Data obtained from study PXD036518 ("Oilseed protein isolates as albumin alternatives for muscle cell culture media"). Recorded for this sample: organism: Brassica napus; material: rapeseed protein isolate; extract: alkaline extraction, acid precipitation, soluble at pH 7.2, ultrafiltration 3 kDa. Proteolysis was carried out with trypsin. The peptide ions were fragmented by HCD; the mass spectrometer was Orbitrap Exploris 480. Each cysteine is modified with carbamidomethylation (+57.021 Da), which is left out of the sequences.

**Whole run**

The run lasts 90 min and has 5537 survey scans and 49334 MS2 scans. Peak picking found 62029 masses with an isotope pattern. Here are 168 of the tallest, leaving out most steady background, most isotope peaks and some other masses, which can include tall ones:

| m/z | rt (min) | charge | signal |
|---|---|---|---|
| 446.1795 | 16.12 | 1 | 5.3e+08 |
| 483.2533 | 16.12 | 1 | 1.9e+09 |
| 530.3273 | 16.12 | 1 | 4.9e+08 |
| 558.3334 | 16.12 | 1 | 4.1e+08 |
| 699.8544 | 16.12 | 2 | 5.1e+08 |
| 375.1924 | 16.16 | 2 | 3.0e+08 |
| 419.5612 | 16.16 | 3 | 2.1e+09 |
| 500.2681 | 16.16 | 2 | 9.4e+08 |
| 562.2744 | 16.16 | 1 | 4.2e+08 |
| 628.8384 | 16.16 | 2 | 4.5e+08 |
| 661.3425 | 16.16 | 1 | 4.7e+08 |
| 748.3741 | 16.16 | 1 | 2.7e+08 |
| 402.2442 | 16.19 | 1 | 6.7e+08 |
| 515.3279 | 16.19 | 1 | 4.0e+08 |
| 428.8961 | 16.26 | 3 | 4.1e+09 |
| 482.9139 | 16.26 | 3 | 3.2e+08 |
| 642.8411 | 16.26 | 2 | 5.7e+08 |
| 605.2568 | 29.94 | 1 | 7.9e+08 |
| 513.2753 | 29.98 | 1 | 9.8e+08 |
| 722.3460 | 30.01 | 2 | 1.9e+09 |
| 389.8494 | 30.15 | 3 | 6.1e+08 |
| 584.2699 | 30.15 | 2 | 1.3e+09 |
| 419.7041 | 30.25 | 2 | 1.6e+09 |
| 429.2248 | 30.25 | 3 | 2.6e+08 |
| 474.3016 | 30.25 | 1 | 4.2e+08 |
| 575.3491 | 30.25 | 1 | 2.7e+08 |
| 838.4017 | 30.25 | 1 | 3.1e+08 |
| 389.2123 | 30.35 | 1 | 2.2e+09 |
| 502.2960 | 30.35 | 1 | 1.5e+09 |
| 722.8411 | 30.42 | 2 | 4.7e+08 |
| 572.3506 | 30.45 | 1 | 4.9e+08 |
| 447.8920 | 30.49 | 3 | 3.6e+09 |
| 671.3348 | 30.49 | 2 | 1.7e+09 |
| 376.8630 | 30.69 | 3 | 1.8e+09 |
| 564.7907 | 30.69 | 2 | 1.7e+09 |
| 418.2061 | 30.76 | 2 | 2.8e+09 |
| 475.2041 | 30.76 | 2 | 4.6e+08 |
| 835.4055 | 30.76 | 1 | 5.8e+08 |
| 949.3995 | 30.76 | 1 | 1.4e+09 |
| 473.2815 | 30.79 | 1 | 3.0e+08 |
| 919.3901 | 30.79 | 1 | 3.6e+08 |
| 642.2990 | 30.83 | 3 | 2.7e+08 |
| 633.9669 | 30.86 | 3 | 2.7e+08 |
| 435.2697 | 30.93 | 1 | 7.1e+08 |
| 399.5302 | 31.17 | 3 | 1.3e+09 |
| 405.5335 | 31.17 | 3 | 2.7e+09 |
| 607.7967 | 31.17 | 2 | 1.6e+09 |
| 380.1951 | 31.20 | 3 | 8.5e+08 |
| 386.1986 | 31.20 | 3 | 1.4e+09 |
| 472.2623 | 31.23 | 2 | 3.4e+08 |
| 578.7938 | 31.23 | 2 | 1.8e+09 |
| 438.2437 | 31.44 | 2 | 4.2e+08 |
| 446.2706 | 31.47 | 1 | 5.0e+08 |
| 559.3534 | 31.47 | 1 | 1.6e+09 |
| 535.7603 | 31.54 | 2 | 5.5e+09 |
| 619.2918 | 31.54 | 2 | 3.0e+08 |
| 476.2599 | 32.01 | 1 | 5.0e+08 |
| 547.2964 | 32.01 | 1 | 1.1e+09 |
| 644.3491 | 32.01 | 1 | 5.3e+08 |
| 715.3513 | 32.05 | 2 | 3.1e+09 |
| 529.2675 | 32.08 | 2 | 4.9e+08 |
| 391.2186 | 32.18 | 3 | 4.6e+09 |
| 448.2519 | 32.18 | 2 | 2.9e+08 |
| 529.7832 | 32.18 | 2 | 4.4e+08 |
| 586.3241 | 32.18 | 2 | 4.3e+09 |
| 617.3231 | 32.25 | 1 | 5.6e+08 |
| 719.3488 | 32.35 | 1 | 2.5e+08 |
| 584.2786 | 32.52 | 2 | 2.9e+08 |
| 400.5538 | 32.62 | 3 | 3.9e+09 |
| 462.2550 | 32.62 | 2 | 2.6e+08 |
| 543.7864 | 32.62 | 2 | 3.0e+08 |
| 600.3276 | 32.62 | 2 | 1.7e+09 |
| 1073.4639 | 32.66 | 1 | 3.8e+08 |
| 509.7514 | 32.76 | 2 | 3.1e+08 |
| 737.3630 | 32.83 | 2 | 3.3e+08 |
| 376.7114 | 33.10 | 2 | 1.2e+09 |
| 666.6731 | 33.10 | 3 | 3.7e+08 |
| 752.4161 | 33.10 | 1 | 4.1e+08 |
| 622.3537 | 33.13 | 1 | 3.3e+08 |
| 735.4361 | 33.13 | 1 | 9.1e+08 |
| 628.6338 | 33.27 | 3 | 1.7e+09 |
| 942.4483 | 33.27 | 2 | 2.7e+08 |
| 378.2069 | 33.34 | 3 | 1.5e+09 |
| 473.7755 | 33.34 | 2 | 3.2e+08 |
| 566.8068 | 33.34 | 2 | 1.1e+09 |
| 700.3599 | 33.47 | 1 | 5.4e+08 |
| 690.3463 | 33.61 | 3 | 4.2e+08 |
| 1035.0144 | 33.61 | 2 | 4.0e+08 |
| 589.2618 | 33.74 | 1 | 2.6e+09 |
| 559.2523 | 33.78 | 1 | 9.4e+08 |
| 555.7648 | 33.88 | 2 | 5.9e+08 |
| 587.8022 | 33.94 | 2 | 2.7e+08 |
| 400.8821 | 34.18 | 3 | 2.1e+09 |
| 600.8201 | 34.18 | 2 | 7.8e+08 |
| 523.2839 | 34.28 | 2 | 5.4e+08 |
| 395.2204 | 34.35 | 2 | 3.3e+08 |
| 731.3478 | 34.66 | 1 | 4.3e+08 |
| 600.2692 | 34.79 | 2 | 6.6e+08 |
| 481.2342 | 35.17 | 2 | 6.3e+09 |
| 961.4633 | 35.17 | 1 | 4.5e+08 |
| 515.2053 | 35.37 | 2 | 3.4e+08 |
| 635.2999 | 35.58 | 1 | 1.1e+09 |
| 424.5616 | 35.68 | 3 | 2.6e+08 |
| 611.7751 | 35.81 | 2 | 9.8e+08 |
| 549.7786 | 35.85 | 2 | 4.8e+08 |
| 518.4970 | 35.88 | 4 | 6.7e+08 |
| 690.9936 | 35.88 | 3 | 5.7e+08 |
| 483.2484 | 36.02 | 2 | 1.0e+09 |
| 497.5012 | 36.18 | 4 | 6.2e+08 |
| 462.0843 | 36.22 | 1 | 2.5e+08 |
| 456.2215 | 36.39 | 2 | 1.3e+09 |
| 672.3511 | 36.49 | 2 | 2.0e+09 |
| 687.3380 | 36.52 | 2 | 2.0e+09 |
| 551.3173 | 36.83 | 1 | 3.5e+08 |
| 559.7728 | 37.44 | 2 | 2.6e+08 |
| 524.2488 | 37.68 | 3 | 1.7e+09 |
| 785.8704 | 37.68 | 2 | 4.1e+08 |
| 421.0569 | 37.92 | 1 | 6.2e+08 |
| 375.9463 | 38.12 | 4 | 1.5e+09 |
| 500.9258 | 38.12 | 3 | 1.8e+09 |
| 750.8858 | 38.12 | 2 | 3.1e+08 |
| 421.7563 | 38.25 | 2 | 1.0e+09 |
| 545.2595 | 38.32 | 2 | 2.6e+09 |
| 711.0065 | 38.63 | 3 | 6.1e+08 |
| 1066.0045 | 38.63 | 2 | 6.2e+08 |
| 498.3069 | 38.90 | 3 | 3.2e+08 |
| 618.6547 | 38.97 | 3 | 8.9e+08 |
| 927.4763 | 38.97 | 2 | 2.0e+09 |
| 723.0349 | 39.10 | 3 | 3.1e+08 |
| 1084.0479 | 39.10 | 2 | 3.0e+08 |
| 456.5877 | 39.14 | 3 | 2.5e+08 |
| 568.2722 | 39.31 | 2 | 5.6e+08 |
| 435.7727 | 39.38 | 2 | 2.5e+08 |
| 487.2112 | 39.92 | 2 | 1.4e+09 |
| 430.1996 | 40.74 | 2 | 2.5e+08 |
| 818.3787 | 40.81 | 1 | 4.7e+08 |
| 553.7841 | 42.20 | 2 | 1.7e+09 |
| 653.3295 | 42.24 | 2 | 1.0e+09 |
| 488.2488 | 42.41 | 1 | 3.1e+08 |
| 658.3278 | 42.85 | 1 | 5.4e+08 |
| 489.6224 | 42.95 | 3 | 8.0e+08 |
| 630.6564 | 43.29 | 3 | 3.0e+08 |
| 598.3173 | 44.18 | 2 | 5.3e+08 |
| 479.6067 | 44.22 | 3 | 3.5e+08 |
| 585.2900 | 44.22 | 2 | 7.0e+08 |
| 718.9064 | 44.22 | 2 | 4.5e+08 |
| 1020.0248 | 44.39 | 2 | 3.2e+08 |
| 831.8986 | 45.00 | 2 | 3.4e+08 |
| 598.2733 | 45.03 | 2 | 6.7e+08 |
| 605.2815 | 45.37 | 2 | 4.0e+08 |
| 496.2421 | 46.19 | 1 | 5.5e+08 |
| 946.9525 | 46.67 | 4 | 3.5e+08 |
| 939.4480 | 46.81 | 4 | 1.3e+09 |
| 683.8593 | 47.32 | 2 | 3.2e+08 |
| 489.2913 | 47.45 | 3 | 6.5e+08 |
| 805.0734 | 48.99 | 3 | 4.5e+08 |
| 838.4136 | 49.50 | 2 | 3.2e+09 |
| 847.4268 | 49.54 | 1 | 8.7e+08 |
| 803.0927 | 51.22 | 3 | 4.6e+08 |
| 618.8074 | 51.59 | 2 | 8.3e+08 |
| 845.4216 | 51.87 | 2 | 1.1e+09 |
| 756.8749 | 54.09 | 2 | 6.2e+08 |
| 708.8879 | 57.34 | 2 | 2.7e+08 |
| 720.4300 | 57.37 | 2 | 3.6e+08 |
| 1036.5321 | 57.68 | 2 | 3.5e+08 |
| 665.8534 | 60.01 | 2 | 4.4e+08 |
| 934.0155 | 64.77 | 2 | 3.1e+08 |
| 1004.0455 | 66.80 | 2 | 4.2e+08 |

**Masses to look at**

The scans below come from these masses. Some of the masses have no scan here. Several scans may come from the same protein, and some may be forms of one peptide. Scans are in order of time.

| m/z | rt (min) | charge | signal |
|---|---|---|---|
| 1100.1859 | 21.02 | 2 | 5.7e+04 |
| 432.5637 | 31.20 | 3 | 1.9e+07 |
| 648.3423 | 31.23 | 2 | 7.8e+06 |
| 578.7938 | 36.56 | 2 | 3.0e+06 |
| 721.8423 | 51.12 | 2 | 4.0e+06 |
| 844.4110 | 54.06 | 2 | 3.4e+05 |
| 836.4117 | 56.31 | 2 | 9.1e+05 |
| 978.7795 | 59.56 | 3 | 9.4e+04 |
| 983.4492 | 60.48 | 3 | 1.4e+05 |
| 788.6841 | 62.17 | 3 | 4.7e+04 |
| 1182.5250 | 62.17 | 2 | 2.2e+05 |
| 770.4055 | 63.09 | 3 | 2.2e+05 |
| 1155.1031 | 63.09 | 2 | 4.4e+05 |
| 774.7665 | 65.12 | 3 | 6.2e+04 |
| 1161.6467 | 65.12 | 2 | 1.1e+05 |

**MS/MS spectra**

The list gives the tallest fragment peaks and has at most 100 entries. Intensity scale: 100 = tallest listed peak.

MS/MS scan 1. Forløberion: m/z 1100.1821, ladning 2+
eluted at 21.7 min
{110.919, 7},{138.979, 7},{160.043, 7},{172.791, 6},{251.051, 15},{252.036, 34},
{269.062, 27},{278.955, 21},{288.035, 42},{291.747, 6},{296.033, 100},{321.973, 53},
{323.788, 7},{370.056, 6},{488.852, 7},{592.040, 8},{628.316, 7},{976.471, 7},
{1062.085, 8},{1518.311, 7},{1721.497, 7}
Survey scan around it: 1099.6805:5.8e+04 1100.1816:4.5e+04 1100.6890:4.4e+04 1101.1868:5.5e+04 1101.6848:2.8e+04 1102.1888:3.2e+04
Leading candidate: no confident match

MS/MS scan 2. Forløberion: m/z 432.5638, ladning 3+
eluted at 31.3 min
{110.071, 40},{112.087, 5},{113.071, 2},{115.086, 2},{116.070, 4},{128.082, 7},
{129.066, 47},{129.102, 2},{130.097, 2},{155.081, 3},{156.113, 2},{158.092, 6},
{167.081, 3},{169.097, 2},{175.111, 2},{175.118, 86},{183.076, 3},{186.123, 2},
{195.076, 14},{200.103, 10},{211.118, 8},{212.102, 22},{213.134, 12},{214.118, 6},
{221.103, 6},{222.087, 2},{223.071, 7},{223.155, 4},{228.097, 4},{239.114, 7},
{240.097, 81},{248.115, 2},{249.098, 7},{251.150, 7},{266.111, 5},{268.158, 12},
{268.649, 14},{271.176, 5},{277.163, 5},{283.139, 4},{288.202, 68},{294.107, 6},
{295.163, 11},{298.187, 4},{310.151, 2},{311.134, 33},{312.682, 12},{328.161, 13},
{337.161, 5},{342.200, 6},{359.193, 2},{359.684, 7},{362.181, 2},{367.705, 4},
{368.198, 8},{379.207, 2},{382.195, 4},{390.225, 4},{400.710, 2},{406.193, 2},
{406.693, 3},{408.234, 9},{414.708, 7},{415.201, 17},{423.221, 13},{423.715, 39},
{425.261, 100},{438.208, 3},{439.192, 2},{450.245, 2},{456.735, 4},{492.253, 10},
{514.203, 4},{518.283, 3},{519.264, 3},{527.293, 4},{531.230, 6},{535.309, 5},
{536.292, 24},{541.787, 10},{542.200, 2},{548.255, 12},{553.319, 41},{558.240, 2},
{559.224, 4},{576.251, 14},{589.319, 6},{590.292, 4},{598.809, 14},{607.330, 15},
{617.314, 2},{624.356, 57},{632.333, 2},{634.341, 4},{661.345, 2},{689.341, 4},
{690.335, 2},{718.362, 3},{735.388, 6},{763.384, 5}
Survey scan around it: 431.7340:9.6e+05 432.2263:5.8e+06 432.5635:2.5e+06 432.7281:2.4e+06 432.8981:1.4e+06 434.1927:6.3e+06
Leading candidate: VNVANDRPSAPR (90%)
Ion assignments:
- 175.118: y1
- 598.809: y11++
- 541.787: y10++
- 492.253: y9++
- 158.092: y1-NH3
- 342.200: y6++
- 214.118: b2
- 112.087: imm R-NH3
- 590.292: y11-NH3++
- 456.735: y8++
- 527.293: y5
- 186.123: a2

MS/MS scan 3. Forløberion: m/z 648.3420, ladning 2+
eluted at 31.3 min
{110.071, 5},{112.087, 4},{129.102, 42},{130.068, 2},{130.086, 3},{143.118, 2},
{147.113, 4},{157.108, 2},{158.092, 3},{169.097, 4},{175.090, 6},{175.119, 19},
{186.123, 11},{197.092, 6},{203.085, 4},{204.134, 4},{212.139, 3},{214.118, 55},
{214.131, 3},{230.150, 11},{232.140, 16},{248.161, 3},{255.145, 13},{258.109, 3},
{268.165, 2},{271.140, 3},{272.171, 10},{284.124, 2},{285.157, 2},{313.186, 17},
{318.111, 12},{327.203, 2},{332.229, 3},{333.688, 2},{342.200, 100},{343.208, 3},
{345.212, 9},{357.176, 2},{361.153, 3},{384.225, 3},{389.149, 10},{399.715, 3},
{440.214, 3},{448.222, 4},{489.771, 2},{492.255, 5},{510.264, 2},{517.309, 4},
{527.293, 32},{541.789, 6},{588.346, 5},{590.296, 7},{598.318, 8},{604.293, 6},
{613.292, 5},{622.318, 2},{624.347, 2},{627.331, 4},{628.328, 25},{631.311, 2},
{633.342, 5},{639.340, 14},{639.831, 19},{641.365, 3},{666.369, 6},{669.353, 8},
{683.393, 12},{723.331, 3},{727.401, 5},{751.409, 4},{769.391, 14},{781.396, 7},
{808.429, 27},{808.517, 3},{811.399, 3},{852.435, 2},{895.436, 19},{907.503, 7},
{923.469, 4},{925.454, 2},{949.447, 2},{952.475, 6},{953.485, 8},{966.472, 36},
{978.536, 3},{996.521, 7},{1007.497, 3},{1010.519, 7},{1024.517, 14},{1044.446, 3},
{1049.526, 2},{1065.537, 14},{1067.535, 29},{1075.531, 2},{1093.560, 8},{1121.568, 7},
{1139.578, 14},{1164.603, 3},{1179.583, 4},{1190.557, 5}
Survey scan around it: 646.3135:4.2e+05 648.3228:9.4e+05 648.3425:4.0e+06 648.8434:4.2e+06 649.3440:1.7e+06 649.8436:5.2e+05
The same neutral mass as scan 2, in a different charge state and at about the same time. Recurring here: that scan's b2, y1, y5, y6++, y9++ and y10++.
Leading candidate: VNVANDRPSAPR (99%)
Ion assignments:
- 342.200: y6++
- 214.118: b2
- 966.472: y9-NH3
- 527.293: y5
- 639.831: precursor-NH3++
- 895.436: y8-NH3
- 175.119: y1
- 313.186: b3
- 639.340: precursor-H2O++
- 769.391: b7
- 1024.517: b10
- 1065.537: y10-NH3
- 255.145: y2-NH3
- 683.393: y6
- 186.123: a2
- 272.171: y2
- 953.485: b9
- 590.296: y11-NH3++
- 996.521: a10
- 781.396: y7-NH3
- 1121.568: b11
- 197.092: b2-NH3
- 666.369: y6-NH3
- 541.789: y10++
- 492.255: y9++
- 613.292: b6
- 448.222: y8-NH3++
- 112.087: imm R-NH3
- 1179.583: y11-NH3
- 169.097: internal AP
- 343.208: y3
- 384.225: b4
- 158.092: y1-NH3
- 399.715: y7++
- 1007.497: b10-NH3
- 510.264: y5-NH3
- 285.157: internal NVA
- 333.688: y6-NH3++
- 157.108: y1-H2O

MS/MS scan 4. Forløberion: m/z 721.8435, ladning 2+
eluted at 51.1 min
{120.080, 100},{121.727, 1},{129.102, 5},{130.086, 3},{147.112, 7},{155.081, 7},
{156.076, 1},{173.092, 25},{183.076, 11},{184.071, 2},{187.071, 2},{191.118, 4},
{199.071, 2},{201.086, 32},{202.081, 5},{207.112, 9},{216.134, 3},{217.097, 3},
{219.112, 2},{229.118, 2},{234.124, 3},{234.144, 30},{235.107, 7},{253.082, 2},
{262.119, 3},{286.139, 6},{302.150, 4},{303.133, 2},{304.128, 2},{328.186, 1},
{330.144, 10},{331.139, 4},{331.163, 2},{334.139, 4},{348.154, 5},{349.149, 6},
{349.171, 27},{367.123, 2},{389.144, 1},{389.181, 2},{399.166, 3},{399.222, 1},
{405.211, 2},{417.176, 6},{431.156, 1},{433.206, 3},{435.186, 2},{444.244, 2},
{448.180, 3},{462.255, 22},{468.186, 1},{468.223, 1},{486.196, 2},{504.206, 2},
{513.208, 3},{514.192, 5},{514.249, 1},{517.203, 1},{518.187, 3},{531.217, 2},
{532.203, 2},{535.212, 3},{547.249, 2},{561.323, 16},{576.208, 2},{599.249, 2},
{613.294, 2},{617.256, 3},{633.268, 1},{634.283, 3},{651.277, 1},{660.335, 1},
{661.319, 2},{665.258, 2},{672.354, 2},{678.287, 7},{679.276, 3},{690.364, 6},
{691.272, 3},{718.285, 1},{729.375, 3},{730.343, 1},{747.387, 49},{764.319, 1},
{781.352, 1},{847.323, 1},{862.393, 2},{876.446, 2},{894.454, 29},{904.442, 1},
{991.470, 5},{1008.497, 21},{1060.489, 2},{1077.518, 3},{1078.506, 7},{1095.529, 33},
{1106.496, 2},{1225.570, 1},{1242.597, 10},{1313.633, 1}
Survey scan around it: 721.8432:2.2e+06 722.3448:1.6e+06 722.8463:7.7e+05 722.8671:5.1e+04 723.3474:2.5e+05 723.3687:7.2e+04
Leading candidate: EAFSNFGEVIDSK (99%)
Ion assignments:
- 120.080: imm F
- 747.387: y7
- 1095.529: y10
- 201.086: b2
- 234.144: y2
- 894.454: y8
- 349.171: y3
- 173.092: a2
- 462.255: y4
- 1008.497: y9
- 561.323: y5
- 183.076: b2-H2O
- 1242.597: y11
- 330.144: b3-H2O
- 207.112: internal FS-CO
- 678.287: b6-H2O
- 235.107: internal FS
- 147.112: y1
- 1078.506: y10-NH3
- 690.364: y6
- 286.139: internal GEV
- 349.149: internal FSN
- 417.176: b4-H2O
- 129.102: y1-H2O
- 348.154: b3
- 202.081: internal SN
- 991.470: y9-NH3
- 331.139: internal FSN-H2O
- 334.139: internal FGE
- 191.118: internal AF-CO
- 433.206: internal FGEV
- 217.097: internal FS-H2O
- 448.180: internal NFGE
- 216.134: y2-H2O
- 262.119: internal NF
- 1077.518: y10-H2O
- 234.124: internal NF-CO
- 729.375: y7-H2O
- 130.086: y1-NH3
- 679.276: b6-NH3
- 531.217: b5-H2O
- 444.244: y4-H2O
- 876.446: y8-H2O
- 331.163: y3-H2O
- 532.203: b5-NH3
- 229.118: internal EV
- 613.294: y11-NH3++
- 219.112: internal AF
- 187.071: internal GE
- 672.354: y6-H2O
- 435.186: b4
- 184.071: internal SN-H2O
- 1225.570: y11-NH3
- 328.186: internal VID
- 399.222: internal GEVI
- 1313.633: y12

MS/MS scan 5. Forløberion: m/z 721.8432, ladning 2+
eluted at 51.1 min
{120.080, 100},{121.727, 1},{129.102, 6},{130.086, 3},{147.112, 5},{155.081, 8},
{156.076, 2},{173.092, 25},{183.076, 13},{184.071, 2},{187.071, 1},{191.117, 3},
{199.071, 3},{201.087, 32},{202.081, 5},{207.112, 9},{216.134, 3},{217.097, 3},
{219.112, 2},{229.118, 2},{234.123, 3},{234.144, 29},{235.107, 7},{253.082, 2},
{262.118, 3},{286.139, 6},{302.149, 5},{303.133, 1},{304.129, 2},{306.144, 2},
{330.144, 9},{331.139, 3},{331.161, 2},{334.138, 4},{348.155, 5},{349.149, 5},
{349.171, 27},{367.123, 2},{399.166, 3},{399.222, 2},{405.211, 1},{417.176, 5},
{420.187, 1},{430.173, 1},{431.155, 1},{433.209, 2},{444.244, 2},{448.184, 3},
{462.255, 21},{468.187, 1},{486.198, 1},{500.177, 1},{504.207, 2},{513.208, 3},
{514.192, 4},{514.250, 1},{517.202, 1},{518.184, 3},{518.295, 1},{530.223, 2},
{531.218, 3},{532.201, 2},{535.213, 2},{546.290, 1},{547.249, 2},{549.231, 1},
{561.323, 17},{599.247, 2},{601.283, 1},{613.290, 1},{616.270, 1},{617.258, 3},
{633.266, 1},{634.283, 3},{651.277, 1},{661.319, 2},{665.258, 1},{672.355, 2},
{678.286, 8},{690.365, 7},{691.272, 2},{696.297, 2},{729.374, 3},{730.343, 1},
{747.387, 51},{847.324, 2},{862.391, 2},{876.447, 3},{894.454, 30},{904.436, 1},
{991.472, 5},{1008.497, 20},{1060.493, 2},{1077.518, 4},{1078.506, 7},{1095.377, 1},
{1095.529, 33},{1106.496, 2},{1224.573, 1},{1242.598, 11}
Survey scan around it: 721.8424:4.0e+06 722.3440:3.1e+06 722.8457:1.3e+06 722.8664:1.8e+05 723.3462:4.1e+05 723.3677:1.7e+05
Same precursor as scan 4 and at about the same time. Recurring here: that scan's y4, y5, y6, y7, y8, y9, y10 and y11.
Leading candidate: EAFSNFGEVIDSK (99%)
Ion assignments:
- 120.080: imm F
- 747.387: y7
- 1095.529: y10
- 201.087: b2
- 894.454: y8
- 234.144: y2
- 349.171: y3
- 173.092: a2
- 462.255: y4
- 1008.497: y9
- 561.323: y5
- 183.076: b2-H2O
- 1242.598: y11
- 207.112: internal FS-CO
- 330.144: b3-H2O
- 678.286: b6-H2O
- 235.107: internal FS
- 1078.506: y10-NH3
- 690.365: y6
- 286.139: internal GEV
- 129.102: y1-H2O
- 147.112: y1
- 348.155: b3
- 417.176: b4-H2O
- 202.081: internal SN
- 991.472: y9-NH3
- 349.149: internal FSN
- 334.138: internal FGE
- 1077.518: y10-H2O
- 217.097: internal FS-H2O
- 191.117: internal AF-CO
- 234.123: internal NF-CO
- 216.134: y2-H2O
- 331.139: internal FSN-H2O
- 130.086: y1-NH3
- 531.218: b5-H2O
- 448.184: internal NFGE
- 876.447: y8-H2O
- 729.374: y7-H2O
- 262.118: internal NF
- 433.209: internal FGEV
- 532.201: b5-NH3
- 184.071: internal SN-H2O
- 331.161: y3-H2O
- 219.112: internal AF
- 306.144: internal AFS
- 444.244: y4-H2O
- 672.355: y6-H2O
- 399.222: internal GEVI
- 696.297: b6
- 229.118: internal EV
- 613.290: y11-NH3++
- 549.231: b5
- 187.071: internal GE
- 420.187: internal AFSN

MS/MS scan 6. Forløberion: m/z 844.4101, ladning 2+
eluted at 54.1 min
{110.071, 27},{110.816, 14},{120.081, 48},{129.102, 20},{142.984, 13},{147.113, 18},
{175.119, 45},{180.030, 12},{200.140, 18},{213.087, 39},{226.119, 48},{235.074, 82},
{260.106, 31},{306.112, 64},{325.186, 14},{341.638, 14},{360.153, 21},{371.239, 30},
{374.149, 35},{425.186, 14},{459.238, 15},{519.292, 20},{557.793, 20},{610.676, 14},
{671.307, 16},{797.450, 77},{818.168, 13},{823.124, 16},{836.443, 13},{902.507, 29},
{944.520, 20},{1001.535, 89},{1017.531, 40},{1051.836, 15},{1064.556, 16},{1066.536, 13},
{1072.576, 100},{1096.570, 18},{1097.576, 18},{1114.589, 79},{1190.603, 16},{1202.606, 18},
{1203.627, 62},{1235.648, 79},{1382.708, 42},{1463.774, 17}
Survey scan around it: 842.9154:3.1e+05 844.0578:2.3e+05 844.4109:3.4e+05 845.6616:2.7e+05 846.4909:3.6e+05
Leading candidate: M[+15.9949]SAFYAGFPETVPVR (99%)
Ion assignments:
- 1072.576: y10
- 1001.535: y9
- 235.074: b2
- 1235.648: y11
- 797.450: y7
- 306.112: b3
- 120.081: imm F
- 175.119: y1
- 1382.708: y12
- 371.239: y3
- 944.520: y8

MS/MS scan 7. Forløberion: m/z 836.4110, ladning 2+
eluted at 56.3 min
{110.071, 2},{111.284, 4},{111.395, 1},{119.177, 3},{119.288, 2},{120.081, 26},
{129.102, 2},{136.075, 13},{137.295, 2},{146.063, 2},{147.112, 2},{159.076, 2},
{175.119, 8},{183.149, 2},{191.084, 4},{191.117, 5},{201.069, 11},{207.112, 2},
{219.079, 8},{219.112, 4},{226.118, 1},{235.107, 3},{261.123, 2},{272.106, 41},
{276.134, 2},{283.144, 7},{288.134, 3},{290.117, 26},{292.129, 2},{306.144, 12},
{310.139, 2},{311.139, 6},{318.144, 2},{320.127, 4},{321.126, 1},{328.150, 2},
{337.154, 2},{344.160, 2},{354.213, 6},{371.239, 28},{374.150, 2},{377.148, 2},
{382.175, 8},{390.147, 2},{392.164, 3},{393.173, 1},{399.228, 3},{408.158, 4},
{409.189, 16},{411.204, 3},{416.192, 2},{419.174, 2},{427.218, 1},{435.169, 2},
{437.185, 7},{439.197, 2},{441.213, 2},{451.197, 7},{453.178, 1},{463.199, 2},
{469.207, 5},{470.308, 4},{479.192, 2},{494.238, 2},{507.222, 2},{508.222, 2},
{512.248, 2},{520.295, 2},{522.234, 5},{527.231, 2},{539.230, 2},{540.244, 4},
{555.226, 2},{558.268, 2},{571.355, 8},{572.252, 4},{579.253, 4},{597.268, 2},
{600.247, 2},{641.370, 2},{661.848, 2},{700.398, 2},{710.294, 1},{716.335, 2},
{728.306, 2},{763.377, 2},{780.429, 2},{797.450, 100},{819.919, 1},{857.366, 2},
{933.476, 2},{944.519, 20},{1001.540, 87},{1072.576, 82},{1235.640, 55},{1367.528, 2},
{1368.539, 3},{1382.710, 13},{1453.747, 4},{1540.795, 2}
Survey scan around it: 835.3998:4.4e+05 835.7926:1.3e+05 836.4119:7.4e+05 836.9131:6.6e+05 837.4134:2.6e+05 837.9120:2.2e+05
Compared with scan 6, this peptide measures about 16.00 Da lighter. The peaks in common include scan 6's y1, y3, y7, y8, y9, y10, y11 and y12. Moved by the same mass: scan 6's b2 to 219.079, b3 to 290.117.
Leading candidate: MSAFYAGFPETVPVR (99%)
Ion assignments:
- 797.450: y7
- 1001.540: y9
- 1072.576: y10
- 1235.640: y11
- 272.106: b3-H2O
- 371.239: y3
- 290.117: b3
- 120.081: imm F
- 944.519: y8
- 409.189: a4
- 136.075: imm Y
- 1382.710: y12
- 306.144: internal SAF
- 201.069: b2-H2O
- 571.355: y5
- 219.079: b2
- 175.119: y1
- 382.175: internal AFY
- 283.144: internal FY-CO
- 437.185: b4
- 311.139: internal FY
- 354.213: y3-NH3
- 469.207: internal SAFY
- 191.117: internal AF-CO
- 191.084: a2
- 1453.747: y13
- 470.308: y4
- 219.112: internal AF
- 572.252: a5
- 235.107: internal YA
- 399.228: y7++
- 288.134: internal SAF-H2O
- 439.197: internal FYAG
- 292.129: internal YAG
- 700.398: y6
- 728.306: b7
- 600.247: b5
- 159.076: internal SA
- 780.429: y7-NH3
- 310.139: internal PET-H2O
- 857.366: b8-H2O
- 419.174: b4-H2O
- 276.134: internal AGF
- 207.112: internal YA-CO
- 328.150: internal PET
- 710.294: b7-H2O
- 427.218: internal PETV

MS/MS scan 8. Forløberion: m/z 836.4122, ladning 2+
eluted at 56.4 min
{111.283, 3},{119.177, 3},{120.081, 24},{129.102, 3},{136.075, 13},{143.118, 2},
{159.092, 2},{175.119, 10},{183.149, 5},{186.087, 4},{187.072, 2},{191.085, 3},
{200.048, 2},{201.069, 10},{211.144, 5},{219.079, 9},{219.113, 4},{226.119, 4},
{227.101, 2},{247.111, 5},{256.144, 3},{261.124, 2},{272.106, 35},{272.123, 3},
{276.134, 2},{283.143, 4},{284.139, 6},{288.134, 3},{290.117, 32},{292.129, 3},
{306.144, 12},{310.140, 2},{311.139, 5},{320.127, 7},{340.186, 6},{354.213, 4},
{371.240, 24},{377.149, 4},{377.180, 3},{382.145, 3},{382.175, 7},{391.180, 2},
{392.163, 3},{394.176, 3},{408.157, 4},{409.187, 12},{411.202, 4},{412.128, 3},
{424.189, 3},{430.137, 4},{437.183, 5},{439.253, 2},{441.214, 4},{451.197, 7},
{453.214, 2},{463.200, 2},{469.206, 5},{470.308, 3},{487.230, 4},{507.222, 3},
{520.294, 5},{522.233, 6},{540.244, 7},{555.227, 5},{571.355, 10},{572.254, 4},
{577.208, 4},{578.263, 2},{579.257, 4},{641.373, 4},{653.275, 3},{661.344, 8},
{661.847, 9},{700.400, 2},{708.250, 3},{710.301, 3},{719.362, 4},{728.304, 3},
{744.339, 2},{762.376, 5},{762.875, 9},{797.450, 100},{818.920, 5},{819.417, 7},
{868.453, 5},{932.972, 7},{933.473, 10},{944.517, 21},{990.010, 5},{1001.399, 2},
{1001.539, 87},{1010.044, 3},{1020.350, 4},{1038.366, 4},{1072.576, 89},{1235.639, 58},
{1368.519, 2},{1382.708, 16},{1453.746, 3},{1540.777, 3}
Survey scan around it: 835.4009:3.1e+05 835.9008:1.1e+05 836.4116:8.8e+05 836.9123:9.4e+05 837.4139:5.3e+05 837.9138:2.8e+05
Same precursor as scan 7 and at about the same time. Shared peaks include scan 7's y6, y7, y8, y9, y10, y11, y12 and y13.
Leading candidate: MSAFYAGFPETVPVR (99%)
Ion assignments:
- 797.450: y7
- 1072.576: y10
- 1001.539: y9
- 1235.639: y11
- 272.106: b3-H2O
- 290.117: b3
- 120.081: imm F
- 371.240: y3
- 944.517: y8
- 1382.708: y12
- 136.075: imm Y
- 306.144: internal SAF
- 409.187: a4
- 175.119: y1
- 571.355: y5
- 201.069: b2-H2O
- 219.079: b2
- 382.175: internal AFY
- 311.139: internal FY
- 437.183: b4
- 469.206: internal SAFY
- 762.376: y14-NH3++
- 283.143: internal FY-CO
- 354.213: y3-NH3
- 219.113: internal AF
- 1540.777: y14
- 292.129: internal YAG
- 288.134: internal SAF-H2O
- 470.308: y4
- 1453.746: y13
- 728.304: b7
- 653.275: b6-H2O
- 191.085: a2
- 710.301: b7-H2O
- 700.400: y6
- 453.214: internal AFYA
- 227.101: internal PE
- 276.134: internal AGF

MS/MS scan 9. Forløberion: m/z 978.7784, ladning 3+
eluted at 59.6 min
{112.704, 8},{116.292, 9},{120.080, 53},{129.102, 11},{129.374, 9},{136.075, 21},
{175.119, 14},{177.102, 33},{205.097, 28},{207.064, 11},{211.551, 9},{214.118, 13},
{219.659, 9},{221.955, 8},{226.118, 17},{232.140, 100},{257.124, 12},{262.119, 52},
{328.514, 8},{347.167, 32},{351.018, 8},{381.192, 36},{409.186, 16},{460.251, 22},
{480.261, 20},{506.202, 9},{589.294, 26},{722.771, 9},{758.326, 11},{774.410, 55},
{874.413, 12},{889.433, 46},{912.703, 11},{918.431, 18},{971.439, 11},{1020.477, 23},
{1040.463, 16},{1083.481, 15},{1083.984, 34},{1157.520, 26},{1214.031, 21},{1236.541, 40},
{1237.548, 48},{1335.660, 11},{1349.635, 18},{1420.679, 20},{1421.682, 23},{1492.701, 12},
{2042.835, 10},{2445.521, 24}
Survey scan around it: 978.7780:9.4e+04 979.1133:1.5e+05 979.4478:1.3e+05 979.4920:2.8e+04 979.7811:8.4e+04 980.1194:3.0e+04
Leading candidate: GFGFVNFSDESAANAAISEMDGKELN[+0.9840]GR (99%)
Ion assignments:
- 232.140: y2
- 774.410: y7
- 120.080: imm F
- 262.119: b3
- 1237.548: y11 M+1
- 889.433: y8
- 1236.541: y11
- 381.192: a4
- 1083.984: y21++ M+1
- 177.102: a2
- 347.167: y3
- 205.097: b2
- 589.294: y5
- 1421.682: y13 M+1
- 1020.477: y9
- 460.251: y4
- 1214.031: y23++
- 1420.679: y13
- 1349.635: y12
- 409.186: b4
- 1083.481: y21++
- 175.119: y1
- 214.118: internal VN
- 874.413: y17++
- 257.124: internal AAN

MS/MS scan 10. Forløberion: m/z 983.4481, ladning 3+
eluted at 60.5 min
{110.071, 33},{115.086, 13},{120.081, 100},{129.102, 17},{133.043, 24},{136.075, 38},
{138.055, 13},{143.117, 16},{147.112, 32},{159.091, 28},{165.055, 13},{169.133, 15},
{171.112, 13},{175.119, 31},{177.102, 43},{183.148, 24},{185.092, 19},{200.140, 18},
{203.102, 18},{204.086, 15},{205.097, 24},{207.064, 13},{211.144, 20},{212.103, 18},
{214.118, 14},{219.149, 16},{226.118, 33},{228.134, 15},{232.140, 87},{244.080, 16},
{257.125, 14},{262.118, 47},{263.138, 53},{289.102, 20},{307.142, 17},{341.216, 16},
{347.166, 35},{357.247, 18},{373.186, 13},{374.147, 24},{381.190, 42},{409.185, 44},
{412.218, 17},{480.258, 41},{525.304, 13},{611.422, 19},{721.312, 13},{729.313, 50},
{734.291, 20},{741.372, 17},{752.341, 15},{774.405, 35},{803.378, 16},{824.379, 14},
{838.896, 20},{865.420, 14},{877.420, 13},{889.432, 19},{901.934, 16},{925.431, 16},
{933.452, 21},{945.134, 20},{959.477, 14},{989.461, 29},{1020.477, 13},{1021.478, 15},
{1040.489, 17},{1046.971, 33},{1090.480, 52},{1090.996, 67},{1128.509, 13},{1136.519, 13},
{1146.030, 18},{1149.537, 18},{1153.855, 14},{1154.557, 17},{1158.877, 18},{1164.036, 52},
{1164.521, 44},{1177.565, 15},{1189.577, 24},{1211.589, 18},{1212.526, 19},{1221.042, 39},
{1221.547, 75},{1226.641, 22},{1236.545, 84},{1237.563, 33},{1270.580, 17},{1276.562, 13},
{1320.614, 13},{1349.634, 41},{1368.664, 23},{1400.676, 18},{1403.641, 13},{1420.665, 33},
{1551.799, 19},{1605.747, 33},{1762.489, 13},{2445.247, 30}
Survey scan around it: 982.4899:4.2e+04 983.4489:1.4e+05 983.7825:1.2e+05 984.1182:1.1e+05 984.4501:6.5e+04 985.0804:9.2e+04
Leading candidate: GFGFVNFSDETAANAAISEMDGKELN[+0.9840]GR (99%)
Ion assignments:
- 120.081: imm F
- 232.140: y2
- 1236.545: y11
- 1221.547: y23++ M+1
- 1164.036: y22++
- 1090.480: y21++
- 262.118: b3
- 409.185: b4
- 177.102: a2
- 381.190: a4
- 1349.634: y12
- 1221.042: y23++
- 347.166: y3
- 774.405: y7
- 1605.747: y15
- 1420.665: y13
- 1046.971: y20++
- 175.119: y1
- 989.461: y19++
- 205.097: b2
- 838.896: y16++
- 1212.526: y23-NH3++
- 889.432: y8
- 1270.580: y24++
- 803.378: y15++
- 1021.478: y9 M+1
- 752.341: b7-NH3
- 257.125: internal AAN
- 865.420: y17-H2O++
- 1403.641: y13-NH3
- 1020.477: y9

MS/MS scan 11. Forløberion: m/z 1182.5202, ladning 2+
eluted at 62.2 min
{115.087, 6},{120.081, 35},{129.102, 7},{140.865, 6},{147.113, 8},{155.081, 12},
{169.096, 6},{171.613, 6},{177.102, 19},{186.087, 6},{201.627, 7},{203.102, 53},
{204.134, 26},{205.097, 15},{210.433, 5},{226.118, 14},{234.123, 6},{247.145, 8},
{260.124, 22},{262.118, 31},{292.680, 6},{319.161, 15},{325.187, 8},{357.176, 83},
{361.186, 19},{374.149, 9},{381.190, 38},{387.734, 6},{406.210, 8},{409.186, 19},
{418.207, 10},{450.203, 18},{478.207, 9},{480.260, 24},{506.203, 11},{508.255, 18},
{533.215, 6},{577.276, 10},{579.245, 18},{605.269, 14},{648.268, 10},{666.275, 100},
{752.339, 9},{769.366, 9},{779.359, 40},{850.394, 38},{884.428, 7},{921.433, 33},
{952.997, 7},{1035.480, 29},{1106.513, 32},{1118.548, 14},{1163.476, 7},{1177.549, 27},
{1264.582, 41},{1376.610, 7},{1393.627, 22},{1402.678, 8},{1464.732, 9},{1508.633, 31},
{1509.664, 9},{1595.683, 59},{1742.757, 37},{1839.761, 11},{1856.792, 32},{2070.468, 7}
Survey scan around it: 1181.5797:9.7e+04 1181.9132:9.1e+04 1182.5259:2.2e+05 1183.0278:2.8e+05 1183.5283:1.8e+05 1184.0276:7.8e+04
Relative to scan 9, this peptide measures about 570.29 Da lighter. Shared peaks include scan 9's b2, b3 and b4. Shifted by that mass: scan 9's y12 to 779.359 (y7 here), y13 to 850.394 (y8 here).
Leading candidate: GFGFVNFSDESAANAAISEMDGK (99%)
Ion assignments:
- 666.275: y6
- 1595.683: y16
- 1264.582: y13
- 779.359: y7
- 381.190: a4
- 850.394: y8
- 1742.757: y17
- 120.081: imm F
- 921.433: y9
- 1106.513: y11
- 1856.792: y18
- 262.118: b3
- 1035.480: y10
- 1177.549: y12
- 204.134: y2
- 480.260: a5
- 1393.627: y14
- 409.186: b4
- 361.186: internal FVN
- 177.102: a2
- 508.255: b5
- 450.203: y4
- 579.245: y5
- 205.097: b2
- 319.161: y3
- 605.269: b6-NH3
- 1839.761: y18-NH3
- 418.207: internal GFVN
- 648.268: y6-H2O
- 769.366: b7
- 752.339: b7-NH3
- 147.113: y1
- 247.145: internal FV
- 1376.610: y14-NH3
- 129.102: y1-H2O
- 186.087: internal AN
- 234.123: a3

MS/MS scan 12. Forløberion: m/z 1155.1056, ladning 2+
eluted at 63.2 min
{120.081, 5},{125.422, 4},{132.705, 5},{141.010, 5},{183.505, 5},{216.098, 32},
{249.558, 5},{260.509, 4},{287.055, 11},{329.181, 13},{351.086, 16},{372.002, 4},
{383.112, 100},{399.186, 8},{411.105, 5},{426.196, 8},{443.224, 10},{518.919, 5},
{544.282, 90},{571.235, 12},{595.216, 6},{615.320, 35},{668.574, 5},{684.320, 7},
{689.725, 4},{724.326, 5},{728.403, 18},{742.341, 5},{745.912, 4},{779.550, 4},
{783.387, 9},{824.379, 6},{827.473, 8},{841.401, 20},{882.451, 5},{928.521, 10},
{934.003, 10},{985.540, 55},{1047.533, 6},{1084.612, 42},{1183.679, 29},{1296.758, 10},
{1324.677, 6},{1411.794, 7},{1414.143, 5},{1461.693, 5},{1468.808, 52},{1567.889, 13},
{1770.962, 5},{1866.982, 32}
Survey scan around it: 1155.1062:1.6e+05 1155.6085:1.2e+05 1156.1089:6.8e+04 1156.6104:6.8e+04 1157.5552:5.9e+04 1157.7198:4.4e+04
Leading candidate: TNLNPSDVGDIVVGTVLAPGSQR (99%)
Ion assignments:
- 544.282: y5
- 985.540: y10
- 1468.808: y15
- 1084.612: y11
- 615.320: y6
- 216.098: b2
- 1866.982: y19
- 1183.679: y12
- 841.401: b8
- 728.403: y7
- 1567.889: y16
- 329.181: b3
- 571.235: internal PSDVGD
- 443.224: b4
- 1296.758: y13
- 934.003: y19++
- 928.521: y9
- 827.473: y8
- 399.186: internal PSDV
- 426.196: b4-NH3
- 1411.794: y14
- 824.379: b8-NH3
- 1324.677: b13
- 724.326: b7-H2O
- 742.341: b7

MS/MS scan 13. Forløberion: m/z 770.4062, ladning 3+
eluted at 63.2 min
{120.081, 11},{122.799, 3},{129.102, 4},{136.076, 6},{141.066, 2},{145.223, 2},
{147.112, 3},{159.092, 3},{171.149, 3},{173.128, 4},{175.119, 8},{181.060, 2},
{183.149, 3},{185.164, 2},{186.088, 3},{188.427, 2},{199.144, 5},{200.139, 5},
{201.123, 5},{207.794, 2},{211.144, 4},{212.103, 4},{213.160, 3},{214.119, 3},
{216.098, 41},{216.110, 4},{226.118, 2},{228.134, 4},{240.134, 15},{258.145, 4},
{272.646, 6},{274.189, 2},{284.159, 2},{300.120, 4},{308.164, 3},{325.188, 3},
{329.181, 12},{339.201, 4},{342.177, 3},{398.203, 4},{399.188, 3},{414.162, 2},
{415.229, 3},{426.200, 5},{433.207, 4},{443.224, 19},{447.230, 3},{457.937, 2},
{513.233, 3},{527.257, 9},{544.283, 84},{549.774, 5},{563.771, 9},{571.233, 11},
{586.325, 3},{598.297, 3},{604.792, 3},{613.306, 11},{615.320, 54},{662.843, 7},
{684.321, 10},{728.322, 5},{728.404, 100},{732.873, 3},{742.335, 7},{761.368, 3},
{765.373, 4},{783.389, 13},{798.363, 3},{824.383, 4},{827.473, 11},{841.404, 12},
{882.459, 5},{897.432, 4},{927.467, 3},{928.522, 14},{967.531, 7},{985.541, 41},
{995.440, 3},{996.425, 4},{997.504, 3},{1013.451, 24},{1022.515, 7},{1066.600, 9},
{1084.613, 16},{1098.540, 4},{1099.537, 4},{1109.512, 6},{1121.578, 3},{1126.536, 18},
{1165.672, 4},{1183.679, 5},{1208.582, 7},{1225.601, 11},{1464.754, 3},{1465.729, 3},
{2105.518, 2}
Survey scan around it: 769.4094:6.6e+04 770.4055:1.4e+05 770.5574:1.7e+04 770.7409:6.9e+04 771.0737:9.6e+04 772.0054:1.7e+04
Same neutral mass as scan 12, in a different charge state and at about the same time. Shared peaks include scan 12's y5, y6, y7, y8, y9, y10, y11 and y12.
Leading candidate: TNLNPSDVGDIVVGTVLAPGSQR (99%)
Ion assignments:
- 728.404: y7
- 544.283: y5
- 615.320: y6
- 985.541: y10
- 216.098: b2
- 1013.451: b10
- 443.224: b4
- 1126.536: b11
- 1084.613: y11
- 240.134: internal VGT-H2O
- 928.522: y9
- 841.404: b8
- 329.181: b3
- 571.233: internal PSDVGD
- 827.473: y8
- 1225.601: b12
- 527.257: y5-NH3
- 1066.600: y11-H2O
- 175.119: y1
- 742.335: b7
- 1208.582: b12-NH3
- 967.531: y10-H2O
- 272.646: y5++
- 1109.512: b11-NH3
- 201.123: internal TV
- 200.139: internal NL-CO
- 426.200: b4-NH3
- 1183.679: y12
- 199.144: internal VV
- 173.128: internal TV-CO
- 228.134: internal NL
- 1099.537: a11 M+1
- 824.383: b8-NH3
- 300.120: internal PSD
- 212.103: internal NP
- 339.201: internal LAPG
- 258.145: internal VGT
- 1165.672: y12-H2O
- 996.425: b10-NH3
- 1098.540: a11
- 308.164: y6++
- 325.188: internal LNP
- 447.230: y4
- 171.149: internal VV-CO
- 213.160: internal IV
- 995.440: b10-H2O
- 598.297: y6-NH3
- 399.188: internal PSDV
- 342.177: internal NLN
- 415.229: a4
- 226.118: internal APG
- 414.162: internal NPSD
- 185.164: internal IV-CO

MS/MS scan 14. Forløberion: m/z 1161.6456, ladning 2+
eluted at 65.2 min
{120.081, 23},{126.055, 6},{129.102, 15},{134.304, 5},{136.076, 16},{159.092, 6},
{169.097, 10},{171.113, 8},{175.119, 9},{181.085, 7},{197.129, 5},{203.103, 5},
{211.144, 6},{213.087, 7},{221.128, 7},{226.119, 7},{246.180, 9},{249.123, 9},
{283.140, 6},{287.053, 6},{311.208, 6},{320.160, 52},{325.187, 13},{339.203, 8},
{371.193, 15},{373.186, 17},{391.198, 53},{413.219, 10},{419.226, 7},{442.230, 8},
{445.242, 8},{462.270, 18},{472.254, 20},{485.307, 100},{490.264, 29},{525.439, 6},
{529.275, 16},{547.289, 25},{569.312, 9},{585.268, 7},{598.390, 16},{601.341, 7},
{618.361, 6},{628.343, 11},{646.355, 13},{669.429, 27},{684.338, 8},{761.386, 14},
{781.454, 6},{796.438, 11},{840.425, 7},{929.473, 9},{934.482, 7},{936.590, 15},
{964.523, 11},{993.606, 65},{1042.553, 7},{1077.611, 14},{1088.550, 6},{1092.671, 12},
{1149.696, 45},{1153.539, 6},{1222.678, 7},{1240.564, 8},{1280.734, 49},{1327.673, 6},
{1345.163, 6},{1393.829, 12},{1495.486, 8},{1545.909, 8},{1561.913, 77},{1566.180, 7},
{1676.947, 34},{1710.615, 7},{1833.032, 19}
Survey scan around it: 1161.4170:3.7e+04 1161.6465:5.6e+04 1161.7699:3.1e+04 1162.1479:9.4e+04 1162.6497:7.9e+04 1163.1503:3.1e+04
Leading candidate: TFAAVGVDPAIMGVGPAVAIPAAVK (99%)
Ion assignments:
- 485.307: y5
- 1561.913: y17
- 993.606: y11
- 391.198: b4
- 320.160: b3
- 1280.734: y14
- 1149.696: y13
- 1676.947: y18
- 490.264: b5
- 669.429: y7
- 547.289: b6
- 120.081: imm F
- 472.254: b5-H2O
- 1833.032: y20
- 462.270: a5
- 373.186: b4-H2O
- 598.390: y6
- 529.275: b6-H2O
- 371.193: internal VGVD
- 129.102: y1-H2O
- 936.590: y10
- 761.386: b8
- 325.187: internal VGPA
- 646.355: b7
- 1393.829: y15
- 1092.671: y12
- 628.343: b7-H2O
- 169.097: internal PA
- 413.219: internal PAIM
- 929.473: b10
- 249.123: b2
- 569.312: internal PAIMGV
- 246.180: y2
- 339.203: internal PAVA
- 171.113: internal AV
- 226.119: internal GPA
- 1042.553: b11
- 840.425: b9-H2O
- 213.087: internal DP
- 221.128: a2
- 618.361: a7
- 781.454: y17++
- 211.144: internal IP

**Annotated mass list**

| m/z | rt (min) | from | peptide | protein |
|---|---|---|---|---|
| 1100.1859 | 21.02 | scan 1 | unknown | - |
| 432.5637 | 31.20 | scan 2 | VNVANDRPSAPR | BnaCnng24070D protein (A0A078IPS0) |
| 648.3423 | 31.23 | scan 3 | VNVANDRPSAPR | BnaCnng24070D protein (A0A078IPS0) |
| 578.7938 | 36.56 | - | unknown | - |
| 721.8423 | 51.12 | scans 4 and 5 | EAFSNFGEVIDSK | BnaCnng24070D protein (A0A078IPS0) |
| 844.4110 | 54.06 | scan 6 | M[+15.9949]SAFYAGFPETVPVR | acetyl-CoA C-acyltransferase (A0ABQ7ZT20) |
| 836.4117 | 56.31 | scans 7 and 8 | MSAFYAGFPETVPVR | acetyl-CoA C-acyltransferase (A0ABQ7ZT20) |
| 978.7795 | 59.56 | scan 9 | GFGFVNFSDESAANAAISEMDGKELN[+0.9840]GR | BnaCnng24070D protein (A0A078IPS0) |
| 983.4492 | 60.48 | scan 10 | GFGFVNFSDETAANAAISEMDGKELN[+0.9840]GR | a variant or close relative of BnaCnng24070D protein (A0A078IPS0) |
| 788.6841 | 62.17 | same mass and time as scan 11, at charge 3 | GFGFVNFSDESAANAAISEMDGK | BnaCnng24070D protein (A0A078IPS0) |
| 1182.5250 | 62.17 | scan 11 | GFGFVNFSDESAANAAISEMDGK | BnaCnng24070D protein (A0A078IPS0) |
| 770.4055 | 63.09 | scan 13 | TNLNPSDVGDIVVGTVLAPGSQR | acetyl-CoA C-acyltransferase (A0ABQ7ZT20) |
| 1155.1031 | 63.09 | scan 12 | TNLNPSDVGDIVVGTVLAPGSQR | acetyl-CoA C-acyltransferase (A0ABQ7ZT20) |
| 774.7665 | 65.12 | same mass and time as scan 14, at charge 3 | TFAAVGVDPAIMGVGPAVAIPAAVK | acetyl-CoA C-acyltransferase (A0ABQ7ZT20) |
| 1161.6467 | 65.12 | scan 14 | TFAAVGVDPAIMGVGPAVAIPAAVK | acetyl-CoA C-acyltransferase (A0ABQ7ZT20) |

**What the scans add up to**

- Scans 2, 3, 4, 5, 9, 10 and 11: 5 peptides of BnaCnng24070D protein (BnaCnng24070D, A0A078IPS0) or of its close relatives.
- Scans 6, 7, 8, 12, 13 and 14: 3 peptides of acetyl-CoA C-acyltransferase (HID58_059303, A0ABQ7ZT20). These scans cover residues 145-167, 173-187 and 377-401 of its 517 residues.